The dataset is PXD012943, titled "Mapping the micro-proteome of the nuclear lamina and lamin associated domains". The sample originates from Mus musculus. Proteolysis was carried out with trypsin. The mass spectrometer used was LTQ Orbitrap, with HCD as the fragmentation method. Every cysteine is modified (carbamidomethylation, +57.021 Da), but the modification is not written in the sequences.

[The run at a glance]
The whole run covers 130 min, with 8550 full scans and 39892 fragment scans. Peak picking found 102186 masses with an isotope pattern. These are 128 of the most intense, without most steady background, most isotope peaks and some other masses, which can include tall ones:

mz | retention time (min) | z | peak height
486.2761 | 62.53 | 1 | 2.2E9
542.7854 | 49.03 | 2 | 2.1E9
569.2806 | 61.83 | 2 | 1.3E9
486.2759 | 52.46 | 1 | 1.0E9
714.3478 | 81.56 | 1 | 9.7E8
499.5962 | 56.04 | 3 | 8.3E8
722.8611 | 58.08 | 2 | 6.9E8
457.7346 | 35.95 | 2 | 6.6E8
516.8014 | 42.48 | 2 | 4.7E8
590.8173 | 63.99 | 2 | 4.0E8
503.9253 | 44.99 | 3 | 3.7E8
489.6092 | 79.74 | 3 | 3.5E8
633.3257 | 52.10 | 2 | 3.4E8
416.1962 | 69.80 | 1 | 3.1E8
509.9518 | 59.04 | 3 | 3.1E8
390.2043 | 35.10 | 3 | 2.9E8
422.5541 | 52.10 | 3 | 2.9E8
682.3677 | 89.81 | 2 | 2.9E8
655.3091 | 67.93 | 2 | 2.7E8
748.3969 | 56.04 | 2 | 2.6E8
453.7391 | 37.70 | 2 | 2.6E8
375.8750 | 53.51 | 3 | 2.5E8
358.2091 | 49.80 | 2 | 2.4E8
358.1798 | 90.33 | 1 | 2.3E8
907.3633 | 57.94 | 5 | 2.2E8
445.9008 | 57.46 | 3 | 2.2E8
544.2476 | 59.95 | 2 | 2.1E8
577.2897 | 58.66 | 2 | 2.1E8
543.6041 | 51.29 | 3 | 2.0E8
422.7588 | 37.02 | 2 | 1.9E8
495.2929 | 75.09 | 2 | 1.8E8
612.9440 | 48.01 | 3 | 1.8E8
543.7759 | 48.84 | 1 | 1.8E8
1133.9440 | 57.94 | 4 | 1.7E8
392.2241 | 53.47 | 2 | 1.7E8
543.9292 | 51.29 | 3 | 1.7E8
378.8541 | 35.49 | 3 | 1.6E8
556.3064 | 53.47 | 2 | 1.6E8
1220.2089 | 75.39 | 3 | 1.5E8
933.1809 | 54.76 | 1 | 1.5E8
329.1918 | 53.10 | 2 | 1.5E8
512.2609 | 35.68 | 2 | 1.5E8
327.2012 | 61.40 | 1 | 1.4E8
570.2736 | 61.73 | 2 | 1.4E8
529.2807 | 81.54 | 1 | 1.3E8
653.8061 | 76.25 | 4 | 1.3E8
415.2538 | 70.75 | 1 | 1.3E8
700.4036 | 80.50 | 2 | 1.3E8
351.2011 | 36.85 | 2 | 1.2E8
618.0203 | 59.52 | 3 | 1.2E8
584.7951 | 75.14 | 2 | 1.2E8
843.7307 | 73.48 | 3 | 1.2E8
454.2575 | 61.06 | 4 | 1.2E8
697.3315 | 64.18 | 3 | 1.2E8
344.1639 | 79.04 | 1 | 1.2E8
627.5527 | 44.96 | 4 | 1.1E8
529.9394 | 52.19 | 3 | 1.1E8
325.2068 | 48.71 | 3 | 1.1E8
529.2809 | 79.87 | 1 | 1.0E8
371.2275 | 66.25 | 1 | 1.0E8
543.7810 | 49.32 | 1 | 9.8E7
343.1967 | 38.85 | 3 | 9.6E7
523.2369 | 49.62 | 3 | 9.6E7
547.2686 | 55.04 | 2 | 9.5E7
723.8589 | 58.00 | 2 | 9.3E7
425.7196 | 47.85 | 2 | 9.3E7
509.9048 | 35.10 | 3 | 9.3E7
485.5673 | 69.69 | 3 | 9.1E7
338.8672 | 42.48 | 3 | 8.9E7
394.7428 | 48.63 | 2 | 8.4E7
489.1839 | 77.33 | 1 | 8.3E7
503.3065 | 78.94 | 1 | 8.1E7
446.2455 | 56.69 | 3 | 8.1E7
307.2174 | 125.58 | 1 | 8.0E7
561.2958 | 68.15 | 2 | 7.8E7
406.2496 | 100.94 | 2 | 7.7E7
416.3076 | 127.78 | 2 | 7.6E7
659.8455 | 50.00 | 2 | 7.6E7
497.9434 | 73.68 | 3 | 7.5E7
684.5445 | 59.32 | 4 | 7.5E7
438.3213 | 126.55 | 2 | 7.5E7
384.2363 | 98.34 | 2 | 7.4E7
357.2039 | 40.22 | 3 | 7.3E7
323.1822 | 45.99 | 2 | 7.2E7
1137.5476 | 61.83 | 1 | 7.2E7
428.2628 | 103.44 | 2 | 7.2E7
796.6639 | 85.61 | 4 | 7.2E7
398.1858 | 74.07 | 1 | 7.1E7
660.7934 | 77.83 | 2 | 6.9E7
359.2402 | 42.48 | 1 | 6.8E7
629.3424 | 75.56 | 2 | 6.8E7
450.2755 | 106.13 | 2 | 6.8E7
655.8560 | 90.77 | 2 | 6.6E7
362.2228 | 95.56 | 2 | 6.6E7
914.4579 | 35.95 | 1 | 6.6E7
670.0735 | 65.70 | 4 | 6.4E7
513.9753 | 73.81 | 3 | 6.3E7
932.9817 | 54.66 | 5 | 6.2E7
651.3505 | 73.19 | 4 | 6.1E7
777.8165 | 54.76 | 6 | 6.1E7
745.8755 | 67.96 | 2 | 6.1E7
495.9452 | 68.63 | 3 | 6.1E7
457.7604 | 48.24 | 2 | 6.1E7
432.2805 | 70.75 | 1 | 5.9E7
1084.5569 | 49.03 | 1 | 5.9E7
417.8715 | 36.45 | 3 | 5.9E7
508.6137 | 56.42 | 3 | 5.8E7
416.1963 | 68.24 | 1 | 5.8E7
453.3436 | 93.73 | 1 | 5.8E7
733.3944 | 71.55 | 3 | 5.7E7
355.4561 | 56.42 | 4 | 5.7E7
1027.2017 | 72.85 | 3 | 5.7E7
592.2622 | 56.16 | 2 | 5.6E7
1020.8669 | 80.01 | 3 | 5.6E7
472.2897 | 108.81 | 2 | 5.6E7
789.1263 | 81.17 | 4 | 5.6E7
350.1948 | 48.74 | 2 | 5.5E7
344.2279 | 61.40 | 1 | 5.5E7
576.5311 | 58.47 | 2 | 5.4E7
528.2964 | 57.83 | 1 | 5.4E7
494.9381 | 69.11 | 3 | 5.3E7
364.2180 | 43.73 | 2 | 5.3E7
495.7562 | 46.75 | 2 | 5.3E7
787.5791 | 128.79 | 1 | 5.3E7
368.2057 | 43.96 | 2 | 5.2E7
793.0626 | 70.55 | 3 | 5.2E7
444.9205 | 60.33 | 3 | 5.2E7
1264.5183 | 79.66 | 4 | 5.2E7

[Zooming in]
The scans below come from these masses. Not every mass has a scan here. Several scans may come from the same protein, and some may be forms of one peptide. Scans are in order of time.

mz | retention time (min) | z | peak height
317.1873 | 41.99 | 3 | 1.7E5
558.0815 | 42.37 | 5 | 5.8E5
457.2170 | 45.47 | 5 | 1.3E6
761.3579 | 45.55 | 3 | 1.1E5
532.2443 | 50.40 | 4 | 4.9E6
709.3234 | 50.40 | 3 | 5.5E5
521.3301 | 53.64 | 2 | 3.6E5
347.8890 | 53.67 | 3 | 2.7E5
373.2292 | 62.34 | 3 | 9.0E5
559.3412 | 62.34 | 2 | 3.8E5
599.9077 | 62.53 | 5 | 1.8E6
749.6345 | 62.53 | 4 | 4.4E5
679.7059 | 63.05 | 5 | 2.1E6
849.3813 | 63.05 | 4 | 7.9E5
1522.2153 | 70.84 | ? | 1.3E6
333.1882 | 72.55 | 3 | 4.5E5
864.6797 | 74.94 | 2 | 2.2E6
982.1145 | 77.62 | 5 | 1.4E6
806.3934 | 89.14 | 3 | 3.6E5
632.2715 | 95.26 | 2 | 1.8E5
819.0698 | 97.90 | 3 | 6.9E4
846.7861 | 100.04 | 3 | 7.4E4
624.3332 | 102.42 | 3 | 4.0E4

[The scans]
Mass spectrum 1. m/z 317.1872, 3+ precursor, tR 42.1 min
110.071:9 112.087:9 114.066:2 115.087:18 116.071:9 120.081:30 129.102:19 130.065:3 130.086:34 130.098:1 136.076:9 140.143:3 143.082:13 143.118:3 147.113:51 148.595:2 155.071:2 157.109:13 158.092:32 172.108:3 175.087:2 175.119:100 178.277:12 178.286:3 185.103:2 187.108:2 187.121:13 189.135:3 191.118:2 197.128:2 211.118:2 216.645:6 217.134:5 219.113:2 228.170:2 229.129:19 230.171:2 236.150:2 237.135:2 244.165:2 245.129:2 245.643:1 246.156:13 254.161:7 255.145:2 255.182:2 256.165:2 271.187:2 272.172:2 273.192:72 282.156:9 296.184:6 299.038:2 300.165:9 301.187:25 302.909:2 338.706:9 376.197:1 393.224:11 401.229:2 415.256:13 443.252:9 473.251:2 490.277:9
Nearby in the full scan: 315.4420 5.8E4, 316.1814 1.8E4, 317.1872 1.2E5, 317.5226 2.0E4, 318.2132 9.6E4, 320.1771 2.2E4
Peak labels: immonium R-NH3 = 112.09; immonium F = 120.08; b2-NH3^2 = 148.60; b2^2 = 157.11; y1-NH3 = 158.09; y1 = 175.12; y2-NH3 = 229.13; y4^2 = 245.64; y2 = 246.16; b2-NH3 = 296.18; y3-NH3 = 376.20; y3 = 393.22; internal-RFP = 401.23; b3-NH3 = 443.25; y4-NH3 = 473.25; y4 = 490.28
Proposed peptide: RRFPFAR, probability 99%

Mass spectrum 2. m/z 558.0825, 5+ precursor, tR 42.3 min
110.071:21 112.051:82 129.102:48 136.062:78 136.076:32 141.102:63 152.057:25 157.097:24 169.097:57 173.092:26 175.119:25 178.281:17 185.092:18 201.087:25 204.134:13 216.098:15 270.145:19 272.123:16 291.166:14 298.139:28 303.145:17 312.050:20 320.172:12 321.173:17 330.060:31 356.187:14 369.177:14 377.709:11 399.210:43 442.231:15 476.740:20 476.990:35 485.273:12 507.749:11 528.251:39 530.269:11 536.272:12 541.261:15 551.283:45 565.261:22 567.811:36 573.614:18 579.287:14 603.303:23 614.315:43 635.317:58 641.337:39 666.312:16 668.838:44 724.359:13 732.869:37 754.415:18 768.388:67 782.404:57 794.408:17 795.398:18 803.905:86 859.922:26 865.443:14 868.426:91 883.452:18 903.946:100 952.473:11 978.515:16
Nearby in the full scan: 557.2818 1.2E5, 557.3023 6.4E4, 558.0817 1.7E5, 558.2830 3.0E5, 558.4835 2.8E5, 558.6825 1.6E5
Peak labels: immonium H = 110.07; internal-PA-CO = 141.10; a2 = 157.10; internal-PA = 169.10; internal-AT = 173.09; y1 = 175.12; b2 = 185.09; internal-AE = 201.09; internal-QS = 216.10; internal-PAT = 270.15; internal-AEA = 272.12; internal-AEP = 298.14; y5^2 = 321.17; b7^2 = 356.19; internal-AEPA = 369.18; y6^2 = 377.71; y3 = 399.21; b9^2 = 442.23; b5 = 485.27; y4 = 528.25; y14^3 = 536.27; y9^2 = 567.81; y15^3 = 579.29; b6 = 614.32; y17^3 = 635.32; y5 = 641.34; y11^2 = 668.84; y12-NH3^2 = 724.36; y12^2 = 732.87; y6 = 754.42; y13^2 = 768.39; b8 = 782.40; y14-NH3^2 = 795.40; y14^2 = 803.91; y15-NH3^2 = 859.92; b9-H2O = 865.44; y15^2 = 868.43; b9 = 883.45; y16^2 = 903.95; y17^2 = 952.47; y8 = 978.52
Proposed peptide: SPTKAEPATPAEAAQSDRHSLLEHSR, probability 99%

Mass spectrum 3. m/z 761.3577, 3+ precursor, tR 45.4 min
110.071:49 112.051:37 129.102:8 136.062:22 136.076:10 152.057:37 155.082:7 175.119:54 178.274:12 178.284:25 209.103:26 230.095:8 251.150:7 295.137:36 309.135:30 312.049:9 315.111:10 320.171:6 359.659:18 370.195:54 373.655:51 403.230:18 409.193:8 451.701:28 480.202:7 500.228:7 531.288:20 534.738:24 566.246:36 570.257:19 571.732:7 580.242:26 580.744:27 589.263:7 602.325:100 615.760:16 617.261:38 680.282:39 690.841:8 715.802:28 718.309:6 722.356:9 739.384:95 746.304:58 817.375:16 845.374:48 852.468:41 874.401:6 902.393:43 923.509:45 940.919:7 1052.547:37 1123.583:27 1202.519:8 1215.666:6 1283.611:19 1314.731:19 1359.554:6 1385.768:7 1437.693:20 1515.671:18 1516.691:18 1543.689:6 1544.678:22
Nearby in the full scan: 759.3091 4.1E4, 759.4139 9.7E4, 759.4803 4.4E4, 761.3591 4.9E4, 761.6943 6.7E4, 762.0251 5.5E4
Peak labels: immonium H = 110.07; immonium Y = 136.08; internal-GP = 155.08; y1 = 175.12; internal-HA = 209.10; internal-LH = 251.15; b4^2 = 309.14; internal-GPC = 315.11; b2 = 320.17; y6^2 = 370.20; b5^2 = 373.66; y3 = 403.23; b7^2 = 451.70; b3 = 480.20; b8^2 = 500.23; y4 = 531.29; b9-NH3^2 = 571.73; b9^2 = 580.24; b9^2 isotope = 580.74; a4 = 589.26; y5 = 602.33; b10^2 = 615.76; b4 = 617.26; b11^2 = 680.28; y12^2 = 690.84; b12^2 = 715.80; a5 = 718.31; y6-NH3 = 722.36; y6 = 739.38; b5 = 746.30; a6 = 817.38; b6 = 845.37; y7 = 852.47; a7 = 874.40; b7 = 902.39; y8 = 923.51; y9 = 1052.55; y10 = 1123.58; y11 = 1283.61; b11 = 1359.55; y13 = 1437.69; b13 = 1543.69
Proposed peptide: RYCHEVGPCAEALHAQVER, probability 99%

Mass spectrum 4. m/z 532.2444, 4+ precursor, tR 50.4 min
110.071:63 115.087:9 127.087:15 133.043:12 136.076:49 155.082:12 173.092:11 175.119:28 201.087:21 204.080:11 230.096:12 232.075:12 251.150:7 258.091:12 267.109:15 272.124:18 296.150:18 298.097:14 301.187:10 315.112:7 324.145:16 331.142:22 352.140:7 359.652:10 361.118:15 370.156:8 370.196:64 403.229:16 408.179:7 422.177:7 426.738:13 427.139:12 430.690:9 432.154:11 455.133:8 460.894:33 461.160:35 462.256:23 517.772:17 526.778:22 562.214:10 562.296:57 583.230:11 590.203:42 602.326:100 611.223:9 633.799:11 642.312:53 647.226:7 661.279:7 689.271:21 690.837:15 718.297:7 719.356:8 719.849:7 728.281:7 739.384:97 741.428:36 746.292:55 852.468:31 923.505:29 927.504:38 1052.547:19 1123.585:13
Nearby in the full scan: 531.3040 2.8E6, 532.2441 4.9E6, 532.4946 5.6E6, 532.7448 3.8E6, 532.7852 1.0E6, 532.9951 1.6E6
Against scan 3, the neutral mass is about 156.10 Da lighter. Shared peaks include scan 3's y5, y6, y6^2, y7, y8, y9, y10 and y12^2. Shifted by that mass, divided by the ion's charge: scan 3's b4 to 461.16 (b3 here), b5 to 590.20 (b4 here), b6 to 689.27 (b5 here), b7 to 746.29 (b6 here), b8^2 to 422.18 (b7^2 here).
Peak labels: immonium H = 110.07; internal-GP-CO = 127.09; immonium C(cam) = 133.04; immonium Y = 136.08; internal-GP = 155.08; internal-AE-CO = 173.09; y1 = 175.12; internal-AE = 201.09; internal-CA-CO = 204.08; internal-PC-CO = 230.10; internal-CA = 232.08; internal-LH = 251.15; internal-PC = 258.09; internal-HE = 267.11; internal-AEA = 272.12; internal-CH = 298.10; internal-GPC = 315.11; internal-CAE = 361.12; y6^2 = 370.20; y3 = 403.23; b7^2 = 422.18; y7^2 = 426.74; internal-CHE = 427.14; internal-CAEA = 432.15; y12^3 = 460.89; b3 = 461.16; y8^2 = 462.26; y9-H2O^2 = 517.77; y9^2 = 526.78; y10^2 = 562.30; b4 = 590.20; y5 = 602.33; y11-NH3^2 = 633.80; y11^2 = 642.31; a5 = 661.28; b5 = 689.27; y12^2 = 690.84; a6 = 718.30; b6-H2O = 728.28; y6 = 739.38; b6 = 746.29; y7 = 852.47; y8 = 923.51; y9 = 1052.55; y10 = 1123.59
Proposed peptide: YCHEVGPCAEALHAQVER, probability 99%

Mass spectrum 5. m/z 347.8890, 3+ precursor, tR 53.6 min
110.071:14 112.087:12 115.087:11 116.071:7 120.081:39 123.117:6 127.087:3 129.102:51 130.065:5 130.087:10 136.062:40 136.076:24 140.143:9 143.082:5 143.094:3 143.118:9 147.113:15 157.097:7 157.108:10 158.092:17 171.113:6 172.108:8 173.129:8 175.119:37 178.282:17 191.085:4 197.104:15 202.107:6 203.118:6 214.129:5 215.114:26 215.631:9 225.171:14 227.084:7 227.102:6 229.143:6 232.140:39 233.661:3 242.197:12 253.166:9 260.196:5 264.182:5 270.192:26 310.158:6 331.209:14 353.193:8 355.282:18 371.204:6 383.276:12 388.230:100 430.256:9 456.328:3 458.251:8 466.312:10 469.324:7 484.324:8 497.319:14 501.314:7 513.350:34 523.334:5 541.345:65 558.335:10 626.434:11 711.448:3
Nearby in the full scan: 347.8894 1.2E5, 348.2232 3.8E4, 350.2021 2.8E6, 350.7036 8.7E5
Peak labels: immonium R-NH3 = 112.09; b2-NH3^2 = 127.09; internal-GV-CO = 129.10; internal-GL-CO = 143.12; internal-GV = 157.10; y1-H2O = 157.11; y1-NH3 = 158.09; internal-GL = 171.11; y1 = 175.12; y2-H2O = 214.13; y2-NH3 = 215.11; y2 = 232.14; b4-H2O^2 = 233.66; a2 = 242.20; b2-NH3 = 253.17; b2 = 270.19; y3 = 331.21; a3 = 355.28; y4-NH3 = 371.20; b3 = 383.28; y4 = 388.23; a4 = 456.33; b4-H2O = 466.31; b4 = 484.32; y5 = 501.31; a5 = 513.35; b5-H2O = 523.33; b5 = 541.35; y6 = 558.34; b7 = 711.45
Proposed peptide: RLITGLGVGR, probability 99%

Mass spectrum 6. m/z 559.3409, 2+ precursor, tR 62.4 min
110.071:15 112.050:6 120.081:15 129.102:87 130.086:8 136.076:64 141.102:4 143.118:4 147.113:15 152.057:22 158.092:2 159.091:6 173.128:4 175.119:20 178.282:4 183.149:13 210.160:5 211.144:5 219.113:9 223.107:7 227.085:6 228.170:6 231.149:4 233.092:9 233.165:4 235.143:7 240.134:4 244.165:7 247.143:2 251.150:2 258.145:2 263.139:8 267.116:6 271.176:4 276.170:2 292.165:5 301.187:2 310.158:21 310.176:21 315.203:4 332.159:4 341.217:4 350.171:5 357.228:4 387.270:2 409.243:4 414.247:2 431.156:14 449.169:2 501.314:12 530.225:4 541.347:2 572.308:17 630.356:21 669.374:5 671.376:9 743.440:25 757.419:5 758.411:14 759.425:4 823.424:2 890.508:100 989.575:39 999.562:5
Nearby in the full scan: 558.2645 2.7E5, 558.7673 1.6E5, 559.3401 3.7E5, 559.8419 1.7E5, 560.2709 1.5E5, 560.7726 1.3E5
Peak labels: y1-NH3 = 158.09; y1 = 175.12; b2-H2O = 210.16; b2-NH3 = 211.14; b2 = 228.17; y5^2 = 310.18; internal-VTM = 332.16; y3-H2O = 357.23; b8-NH3^2 = 414.25; b6 = 630.36; b7 = 743.44; y8 = 890.51; y9 = 989.58
Proposed peptide: KVAVTMLTVR, probability 98%

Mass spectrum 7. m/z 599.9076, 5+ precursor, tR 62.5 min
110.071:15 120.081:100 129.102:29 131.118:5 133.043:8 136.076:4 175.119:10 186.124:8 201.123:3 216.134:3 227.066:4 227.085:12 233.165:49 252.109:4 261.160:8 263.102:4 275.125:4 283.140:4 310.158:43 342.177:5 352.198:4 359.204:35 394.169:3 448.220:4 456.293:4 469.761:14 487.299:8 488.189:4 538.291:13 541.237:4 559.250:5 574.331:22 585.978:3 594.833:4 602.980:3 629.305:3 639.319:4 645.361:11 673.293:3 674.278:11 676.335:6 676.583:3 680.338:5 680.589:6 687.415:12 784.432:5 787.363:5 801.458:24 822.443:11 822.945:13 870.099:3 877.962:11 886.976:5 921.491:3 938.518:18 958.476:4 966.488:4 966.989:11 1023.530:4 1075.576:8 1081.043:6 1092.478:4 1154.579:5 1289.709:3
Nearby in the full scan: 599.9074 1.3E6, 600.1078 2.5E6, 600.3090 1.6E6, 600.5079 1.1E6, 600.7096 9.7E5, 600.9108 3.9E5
Peak labels: immonium H = 110.07; immonium F = 120.08; immonium C(cam) = 133.04; y1 = 175.12; internal-GK = 186.12; internal-LS = 201.12; internal-SK = 216.13; a2 = 233.17; internal-HN = 252.11; b2 = 261.16; internal-FD = 263.10; internal-HH = 275.13; y3-NH3 = 342.18; internal-TLH = 352.20; y3 = 359.20; internal-DGKF = 448.22; y8^2 = 469.76; y4 = 487.30; y9^2 = 538.29; y5 = 574.33; y10^2 = 594.83; y11^2 = 645.36; y6 = 687.42; y7-NH3 = 784.43; y7 = 801.46; y12^2 = 822.44; y12^2 isotope = 822.95; y13-NH3^2 = 877.96; y8-NH3 = 921.49; y8 = 938.52; y14^2 = 966.49; y9 = 1075.58; y11 = 1289.71
Proposed peptide: FLQDGKFDLCQK[+226.0776]TLHHNLSKPSR, probability 90%

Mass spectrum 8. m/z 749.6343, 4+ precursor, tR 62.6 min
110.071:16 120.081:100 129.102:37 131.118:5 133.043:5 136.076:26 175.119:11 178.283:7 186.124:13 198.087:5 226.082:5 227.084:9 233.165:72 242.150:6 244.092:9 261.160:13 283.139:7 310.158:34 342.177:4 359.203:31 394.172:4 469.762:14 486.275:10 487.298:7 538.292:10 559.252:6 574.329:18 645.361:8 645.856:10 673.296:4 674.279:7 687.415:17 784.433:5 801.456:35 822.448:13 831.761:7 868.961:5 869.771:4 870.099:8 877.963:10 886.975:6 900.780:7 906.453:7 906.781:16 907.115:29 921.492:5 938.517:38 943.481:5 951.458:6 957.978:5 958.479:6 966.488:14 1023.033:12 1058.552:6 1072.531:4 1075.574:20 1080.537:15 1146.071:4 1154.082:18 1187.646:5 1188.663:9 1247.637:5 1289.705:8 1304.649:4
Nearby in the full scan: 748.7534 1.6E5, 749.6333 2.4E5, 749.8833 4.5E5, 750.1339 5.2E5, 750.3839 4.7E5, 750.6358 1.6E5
Same neutral mass as scan 7, in a different charge state and at about the same time. Recurring here: that scan's y8, y8^2, y9, y9^2, y11, y11^2, y12^2 and y14^2.
Peak labels: immonium H = 110.07; immonium F = 120.08; immonium C(cam) = 133.04; y1 = 175.12; internal-GK = 186.12; a2 = 233.17; internal-LQ = 242.15; internal-QD = 244.09; b2 = 261.16; y3-NH3 = 342.18; y3 = 359.20; y8^2 = 469.76; y4 = 487.30; y9^2 = 538.29; y5 = 574.33; y11^2 = 645.36; y6 = 687.42; y7-NH3 = 784.43; y7 = 801.46; y12^2 = 822.45; y20^3 = 869.77; y20^3 isotope = 870.10; y13-NH3^2 = 877.96; y8-NH3 = 921.49; y8 = 938.52; b8 = 951.46; y14-NH3^2 = 957.98; y14-NH3^2 isotope = 958.48; y14^2 = 966.49; y15^2 = 1023.03; y9-NH3 = 1058.55; y9 = 1075.57; y16^2 = 1080.54; y17^2 = 1154.08; y10 = 1188.66; y11 = 1289.71
Proposed peptide: FLQDGKFDLCQK[+226.0776]TLHHNLSKPSR, probability 90%

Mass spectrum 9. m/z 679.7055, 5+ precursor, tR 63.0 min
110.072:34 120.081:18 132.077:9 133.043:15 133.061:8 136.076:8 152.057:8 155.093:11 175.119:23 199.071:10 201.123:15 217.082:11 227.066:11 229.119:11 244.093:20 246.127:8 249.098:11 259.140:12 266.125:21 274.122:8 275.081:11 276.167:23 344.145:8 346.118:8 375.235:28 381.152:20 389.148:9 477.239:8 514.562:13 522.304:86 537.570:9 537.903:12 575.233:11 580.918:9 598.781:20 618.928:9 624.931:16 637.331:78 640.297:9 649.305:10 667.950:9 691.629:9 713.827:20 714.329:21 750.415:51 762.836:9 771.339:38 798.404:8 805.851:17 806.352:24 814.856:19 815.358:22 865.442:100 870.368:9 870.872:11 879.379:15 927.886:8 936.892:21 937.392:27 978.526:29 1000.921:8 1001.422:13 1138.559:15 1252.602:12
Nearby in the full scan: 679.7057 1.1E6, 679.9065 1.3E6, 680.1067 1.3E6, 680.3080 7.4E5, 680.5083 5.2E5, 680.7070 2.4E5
Peak labels: immonium H = 110.07; immonium F = 120.08; immonium C(cam) = 133.04; y1 = 175.12; internal-DT-H2O = 199.07; internal-VT = 201.12; internal-DT = 217.08; internal-LD = 229.12; internal-QD = 244.09; internal-CL-CO = 246.13; b2-NH3 = 249.10; y2-NH3 = 259.14; b2 = 266.13; internal-CL = 274.12; internal-NC = 275.08; y2 = 276.17; internal-DLD = 344.15; internal-ANC = 346.12; y3 = 375.24; b3 = 381.15; internal-CLD = 389.15; b8^2 = 477.24; b14^3 = 514.56; y4 = 522.30; b5 = 575.23; b11^2 = 598.78; b17^3 = 624.93; y5 = 637.33; b12-H2O^2 = 640.30; b12^2 = 649.31; b13^2 = 713.83; b13^2 isotope = 714.33; y6 = 750.42; b14^2 = 771.34; b7-H2O = 798.40; b15-H2O^2 = 805.85; b15-H2O^2 isotope = 806.35; b15^2 = 814.86; b15^2 isotope = 815.36; y7 = 865.44; b16-H2O^2 = 870.37; b16-NH3^2 = 870.87; b16^2 = 879.38; b17-H2O^2 = 927.89; b17^2 = 936.89; b17^2 isotope = 937.39; y8 = 978.53; b18^2 = 1000.92; b18^2 isotope = 1001.42; y9 = 1138.56; y10 = 1252.60
Proposed peptide: HQDGHKLHGADTEDSEDQAANCLDLDFVTR, probability 99%

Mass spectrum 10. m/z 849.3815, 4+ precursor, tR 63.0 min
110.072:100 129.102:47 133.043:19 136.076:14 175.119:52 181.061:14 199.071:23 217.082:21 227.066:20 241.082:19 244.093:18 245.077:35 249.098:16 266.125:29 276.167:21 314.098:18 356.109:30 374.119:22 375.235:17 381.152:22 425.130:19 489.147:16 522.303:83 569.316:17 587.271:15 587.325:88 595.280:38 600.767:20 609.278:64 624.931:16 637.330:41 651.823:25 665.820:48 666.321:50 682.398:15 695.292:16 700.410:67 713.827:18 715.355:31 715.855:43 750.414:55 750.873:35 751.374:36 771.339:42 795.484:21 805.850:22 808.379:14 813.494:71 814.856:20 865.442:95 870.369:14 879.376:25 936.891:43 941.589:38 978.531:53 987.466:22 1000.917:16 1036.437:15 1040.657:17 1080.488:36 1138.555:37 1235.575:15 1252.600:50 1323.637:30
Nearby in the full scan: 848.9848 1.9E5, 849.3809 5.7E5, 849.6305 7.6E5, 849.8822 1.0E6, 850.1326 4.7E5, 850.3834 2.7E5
The same neutral mass as scan 9, in a different charge state and at about the same time. Shared peaks include scan 9's y3, y4, y5, y6, y7, y8, y9 and y10.
Peak labels: immonium H = 110.07; immonium C(cam) = 133.04; y1 = 175.12; internal-DT-H2O = 199.07; internal-DT = 217.08; internal-ED-H2O = 227.07; internal-QD = 244.09; internal-ED = 245.08; b2-NH3 = 249.10; b2 = 266.13; y2 = 276.17; y3 = 375.24; b3 = 381.15; y4 = 522.30; b17^3 = 624.93; y5 = 637.33; b13^2 = 713.83; y6 = 750.41; b14^2 = 771.34; b15-H2O^2 = 805.85; b15^2 = 814.86; y7 = 865.44; b16-H2O^2 = 870.37; b16^2 = 879.38; b17^2 = 936.89; y8 = 978.53; b18^2 = 1000.92; b19^2 = 1036.44; y9 = 1138.56; y10-NH3 = 1235.58; y10 = 1252.60; y11 = 1323.64
Proposed peptide: HQDGHKLHGADTEDSEDQAANCLDLDFVTR, probability 99%

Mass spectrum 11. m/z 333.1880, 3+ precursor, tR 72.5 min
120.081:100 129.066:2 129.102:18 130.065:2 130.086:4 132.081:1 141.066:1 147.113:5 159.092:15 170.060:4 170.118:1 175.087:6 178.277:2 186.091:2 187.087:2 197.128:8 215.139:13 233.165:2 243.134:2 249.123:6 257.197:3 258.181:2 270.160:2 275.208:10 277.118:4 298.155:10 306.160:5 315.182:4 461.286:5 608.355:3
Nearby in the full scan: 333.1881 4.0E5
Peak labels: immonium F = 120.08; y1-H2O = 129.10; y1-NH3 = 130.09; y1 = 147.11; immonium W = 159.09; internal-EL-CO = 215.14; internal-EL = 243.13; a2 = 249.12; y2-H2O = 257.20; y2-NH3 = 258.18; y2 = 275.21; b2 = 277.12; internal-WK = 315.18; y3 = 461.29; y4 = 608.36
Proposed peptide: FELFWKK, probability 99%

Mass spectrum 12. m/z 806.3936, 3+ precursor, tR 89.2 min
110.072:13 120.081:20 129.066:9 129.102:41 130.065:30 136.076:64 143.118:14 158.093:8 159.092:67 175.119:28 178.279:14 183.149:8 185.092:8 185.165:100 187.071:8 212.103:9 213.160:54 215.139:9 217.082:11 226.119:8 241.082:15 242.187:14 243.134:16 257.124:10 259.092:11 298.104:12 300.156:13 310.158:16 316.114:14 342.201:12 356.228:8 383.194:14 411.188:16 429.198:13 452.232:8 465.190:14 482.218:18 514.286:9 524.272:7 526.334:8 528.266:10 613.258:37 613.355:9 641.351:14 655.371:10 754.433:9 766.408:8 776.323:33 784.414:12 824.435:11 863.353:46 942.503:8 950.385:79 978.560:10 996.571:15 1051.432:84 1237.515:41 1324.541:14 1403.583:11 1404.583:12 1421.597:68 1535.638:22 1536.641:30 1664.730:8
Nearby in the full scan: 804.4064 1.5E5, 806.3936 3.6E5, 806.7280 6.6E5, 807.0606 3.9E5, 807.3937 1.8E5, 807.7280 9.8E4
Peak labels: immonium F = 120.08; immonium Y = 136.08; y1-NH3 = 158.09; immonium W = 159.09; y1 = 175.12; internal-PS = 185.09; a2 = 185.17; internal-EG = 187.07; internal-NP = 212.10; b2 = 213.16; internal-LE-CO = 215.14; internal-EE-H2O = 241.08; internal-LK = 242.19; internal-LE = 243.13; internal-EE = 259.09; internal-EEG-H2O = 298.10; internal-EGL = 300.16; internal-EEG = 316.11; b3 = 342.20; internal-LKN = 356.23; internal-LEEG = 429.20; y3-NH3 = 465.19; y3 = 482.22; b5 = 528.27; y4 = 613.26; a6 = 613.36; b6 = 641.35; b7 = 754.43; y5 = 776.32; y6 = 863.35; y7 = 950.39; b9-H2O = 978.56; b9 = 996.57; y8 = 1051.43; y9 = 1237.52; y10 = 1324.54; y11-H2O = 1403.58; y11-H2O isotope = 1404.58; y11 = 1421.60; y12 = 1535.64; y12 isotope = 1536.64
Proposed peptide: VLEEGLLKNPSWTSSYMCFR, probability 99%

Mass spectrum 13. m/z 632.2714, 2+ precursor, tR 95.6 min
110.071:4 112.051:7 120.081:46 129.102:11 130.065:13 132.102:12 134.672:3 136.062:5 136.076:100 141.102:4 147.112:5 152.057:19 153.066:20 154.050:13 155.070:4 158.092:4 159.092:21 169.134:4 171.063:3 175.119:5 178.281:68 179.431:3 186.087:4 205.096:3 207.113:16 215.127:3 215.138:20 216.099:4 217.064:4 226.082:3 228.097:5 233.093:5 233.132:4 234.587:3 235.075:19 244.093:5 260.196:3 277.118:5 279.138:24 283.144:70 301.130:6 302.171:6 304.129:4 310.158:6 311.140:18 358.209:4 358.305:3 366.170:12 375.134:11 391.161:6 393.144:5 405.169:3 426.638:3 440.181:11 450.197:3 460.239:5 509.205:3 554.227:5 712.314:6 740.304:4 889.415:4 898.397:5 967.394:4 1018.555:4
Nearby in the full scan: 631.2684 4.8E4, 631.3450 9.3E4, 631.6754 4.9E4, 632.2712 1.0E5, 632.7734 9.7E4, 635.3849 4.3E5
Peak labels: immonium F = 120.08; y1 = 132.10; immonium Y = 136.08; immonium W = 159.09; y2-CH4SO = 215.14; internal-EN-CO = 216.10; internal-SM[+15.9949]-H2O = 217.06; internal-EN-H2O = 226.08; internal-SM[+15.9949] = 235.08; internal-EN = 244.09; internal-FE = 277.12; y2 = 279.14; a2 = 283.14; internal-NW = 301.13; y3-CH4SO = 302.17; b2 = 311.14; y3 = 366.17; internal-FEN = 391.16; internal-SASM[+15.9949] = 393.14; b3 = 440.18; y5-CH4SO = 460.24; b4 = 554.23; a5 = 712.31; b5 = 740.30; b8-H2O = 967.39
Proposed peptide: YFENWSASM[+15.9949]I, probability 99%

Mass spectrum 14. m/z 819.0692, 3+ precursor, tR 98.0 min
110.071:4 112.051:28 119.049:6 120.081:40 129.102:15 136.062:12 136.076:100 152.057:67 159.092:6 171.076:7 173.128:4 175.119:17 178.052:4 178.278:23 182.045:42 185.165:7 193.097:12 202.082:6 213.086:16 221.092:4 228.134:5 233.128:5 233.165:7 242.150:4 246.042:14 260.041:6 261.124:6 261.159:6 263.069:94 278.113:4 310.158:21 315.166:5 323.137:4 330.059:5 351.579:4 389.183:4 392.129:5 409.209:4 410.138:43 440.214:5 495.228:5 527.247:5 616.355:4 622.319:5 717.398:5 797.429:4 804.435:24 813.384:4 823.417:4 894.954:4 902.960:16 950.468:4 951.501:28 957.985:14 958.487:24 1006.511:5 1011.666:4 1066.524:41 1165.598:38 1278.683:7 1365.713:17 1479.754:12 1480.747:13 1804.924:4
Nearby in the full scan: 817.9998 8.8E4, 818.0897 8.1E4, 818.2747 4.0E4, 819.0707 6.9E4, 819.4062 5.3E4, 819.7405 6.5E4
Peak labels: immonium F = 120.08; y1 = 175.12; internal-NS = 202.08; internal-PD = 213.09; internal-LN = 228.13; internal-FL-CO = 233.17; internal-LQ = 242.15; internal-FL = 261.16; b2 = 263.07; internal-LNS = 315.17; b3-H2O = 392.13; b3 = 410.14; internal-PDLN = 440.21; internal-PDLNS = 527.25; y5 = 616.36; y6 = 717.40; y7 = 804.44; y16^2 = 902.96; y8 = 951.50; y17-H2O^2 = 957.99; y17-NH3^2 = 958.49; y9 = 1066.52; y10 = 1165.60; y11 = 1278.68; y12 = 1365.71; y13 = 1479.75; y13 isotope = 1480.75; y16 = 1804.92
Proposed peptide: DM[+15.9949]FLQPDLNSLVDFSTANQKR, probability 99%

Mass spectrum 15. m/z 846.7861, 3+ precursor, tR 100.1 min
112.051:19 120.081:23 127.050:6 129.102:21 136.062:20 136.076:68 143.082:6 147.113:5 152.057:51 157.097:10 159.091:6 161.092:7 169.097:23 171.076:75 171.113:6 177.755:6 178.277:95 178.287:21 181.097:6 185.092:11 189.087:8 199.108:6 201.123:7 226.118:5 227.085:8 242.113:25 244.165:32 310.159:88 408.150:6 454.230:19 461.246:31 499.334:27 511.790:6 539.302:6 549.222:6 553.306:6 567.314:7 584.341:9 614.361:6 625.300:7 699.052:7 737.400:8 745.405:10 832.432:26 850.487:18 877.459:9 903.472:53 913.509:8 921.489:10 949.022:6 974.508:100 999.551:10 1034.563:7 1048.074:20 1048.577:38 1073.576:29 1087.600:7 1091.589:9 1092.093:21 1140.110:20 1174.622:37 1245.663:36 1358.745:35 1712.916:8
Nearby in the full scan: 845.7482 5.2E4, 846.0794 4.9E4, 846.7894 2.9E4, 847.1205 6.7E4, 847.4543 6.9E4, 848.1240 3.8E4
Peak labels: y1-H2O = 129.10; internal-AA = 143.08; y1 = 147.11; internal-PS-CO = 157.10; a2 = 161.09; internal-AP = 169.10; b2-H2O = 171.08; internal-VA = 171.11; internal-PT-H2O = 181.10; internal-PS = 185.09; b2 = 189.09; internal-PT = 199.11; internal-TV = 201.12; b3-H2O = 242.11; y2 = 244.17; internal-PSPTA = 454.23; y4 = 499.33; internal-ALK[+226.0776] = 539.30; internal-PSPTAL = 567.31; y5 = 614.36; internal-PTALK[+226.0776] = 737.40; y6 = 745.41; y7 = 832.43; internal-PTALK[+226.0776]L = 850.49; y8 = 903.47; y15^2 = 913.51; y16^2 = 949.02; y9 = 974.51; y17^2 = 999.55; y18^2 = 1048.07; y18^2 isotope = 1048.58; y10 = 1073.58; y19^2 = 1091.59; y19^2 isotope = 1092.09; y20^2 = 1140.11; y11 = 1174.62; y12 = 1245.66; y13 = 1358.75; y14 = 1712.92
Proposed peptide: TSAPSPTALK[+226.0776]LATVAASMDRVPK, probability 90%

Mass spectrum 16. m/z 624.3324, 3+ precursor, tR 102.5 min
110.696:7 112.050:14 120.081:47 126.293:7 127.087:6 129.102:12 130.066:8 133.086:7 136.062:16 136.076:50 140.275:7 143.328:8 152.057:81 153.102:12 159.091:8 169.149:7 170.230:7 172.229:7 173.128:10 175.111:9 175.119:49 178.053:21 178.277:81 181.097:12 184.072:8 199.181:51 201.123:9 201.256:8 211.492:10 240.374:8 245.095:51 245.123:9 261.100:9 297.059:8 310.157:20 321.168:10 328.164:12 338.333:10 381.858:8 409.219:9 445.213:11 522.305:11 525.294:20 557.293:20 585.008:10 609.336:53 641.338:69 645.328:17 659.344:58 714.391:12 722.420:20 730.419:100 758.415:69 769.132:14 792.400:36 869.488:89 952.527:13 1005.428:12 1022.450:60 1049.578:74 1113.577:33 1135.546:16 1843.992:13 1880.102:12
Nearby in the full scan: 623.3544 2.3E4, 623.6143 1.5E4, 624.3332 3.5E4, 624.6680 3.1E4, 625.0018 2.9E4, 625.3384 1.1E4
Peak labels: immonium F = 120.08; y1 = 175.12; y2-NH3 = 245.12; b6-H2O^2 = 321.17; y3 = 409.22; b4 = 445.21; y4 = 522.31; y9-CH4SO^2 = 525.29; y9^2 = 557.29; y5 = 609.34; b6-H2O = 641.34; b6 = 659.34; y6 = 722.42; a7 = 730.42; b7 = 758.42; y7 = 869.49; y8-CH4SO = 952.53; y9-CH4SO = 1049.58; y9 = 1113.58
Proposed peptide: RNSSLTVPM[+15.9949]FLSLFSR, probability 99%

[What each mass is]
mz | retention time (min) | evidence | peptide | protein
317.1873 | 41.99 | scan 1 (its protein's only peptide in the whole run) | RRFPFAR | Rmdn3 (rests on one peptide)
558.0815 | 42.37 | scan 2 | SPTKAEPATPAEAAQSDRHSLLEHSR | Mybbp1a
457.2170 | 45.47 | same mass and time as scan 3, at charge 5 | RYCHEVGPCAEALHAQVER | Mybbp1a
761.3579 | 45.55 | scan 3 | RYCHEVGPCAEALHAQVER | Mybbp1a
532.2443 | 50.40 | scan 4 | YCHEVGPCAEALHAQVER | Mybbp1a
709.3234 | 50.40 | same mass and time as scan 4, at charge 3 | YCHEVGPCAEALHAQVER | Mybbp1a
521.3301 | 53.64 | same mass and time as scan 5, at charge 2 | RLITGLGVGR | Mybbp1a
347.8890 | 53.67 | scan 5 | RLITGLGVGR | Mybbp1a
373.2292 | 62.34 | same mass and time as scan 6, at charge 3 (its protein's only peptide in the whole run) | KVAVTMLTVR | Fpr1 (rests on one peptide)
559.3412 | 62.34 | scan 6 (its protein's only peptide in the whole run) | KVAVTMLTVR | Fpr1 (rests on one peptide)
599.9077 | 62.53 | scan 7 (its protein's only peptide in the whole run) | FLQDGKFDLCQK[+226.0776]TLHHNLSKPSR | Sgo2a (rests on one peptide)
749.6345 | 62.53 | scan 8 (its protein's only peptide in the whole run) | FLQDGKFDLCQK[+226.0776]TLHHNLSKPSR | Sgo2a (rests on one peptide)
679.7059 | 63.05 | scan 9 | HQDGHKLHGADTEDSEDQAANCLDLDFVTR | Mybbp1a
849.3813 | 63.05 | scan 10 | HQDGHKLHGADTEDSEDQAANCLDLDFVTR | Mybbp1a
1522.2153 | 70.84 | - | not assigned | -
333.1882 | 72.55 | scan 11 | FELFWKK | Mybbp1a
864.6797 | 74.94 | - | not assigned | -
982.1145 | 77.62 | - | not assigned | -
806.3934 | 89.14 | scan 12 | VLEEGLLKNPSWTSSYMCFR | Mybbp1a
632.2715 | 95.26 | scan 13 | YFENWSASM[+15.9949]I | Mtco2
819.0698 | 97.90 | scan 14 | DM[+15.9949]FLQPDLNSLVDFSTANQKR | Mybbp1a
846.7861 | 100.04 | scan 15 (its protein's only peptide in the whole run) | TSAPSPTALK[+226.0776]LATVAASMDRVPK | Epc2 (rests on one peptide)
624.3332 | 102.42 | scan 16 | RNSSLTVPM[+15.9949]FLSLFSR | Mybbp1a

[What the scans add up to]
- Scans 2, 3, 4, 5, 9, 10, 11, 12, 14 and 16: 9 peptides of Myb-binding protein 1A (Mybbp1a, Q7TPV4). These scans cover residues 6-31, 74-83, 279-305, 410-430, 888-906, 942-971 and 984-999 of its 1344 residues.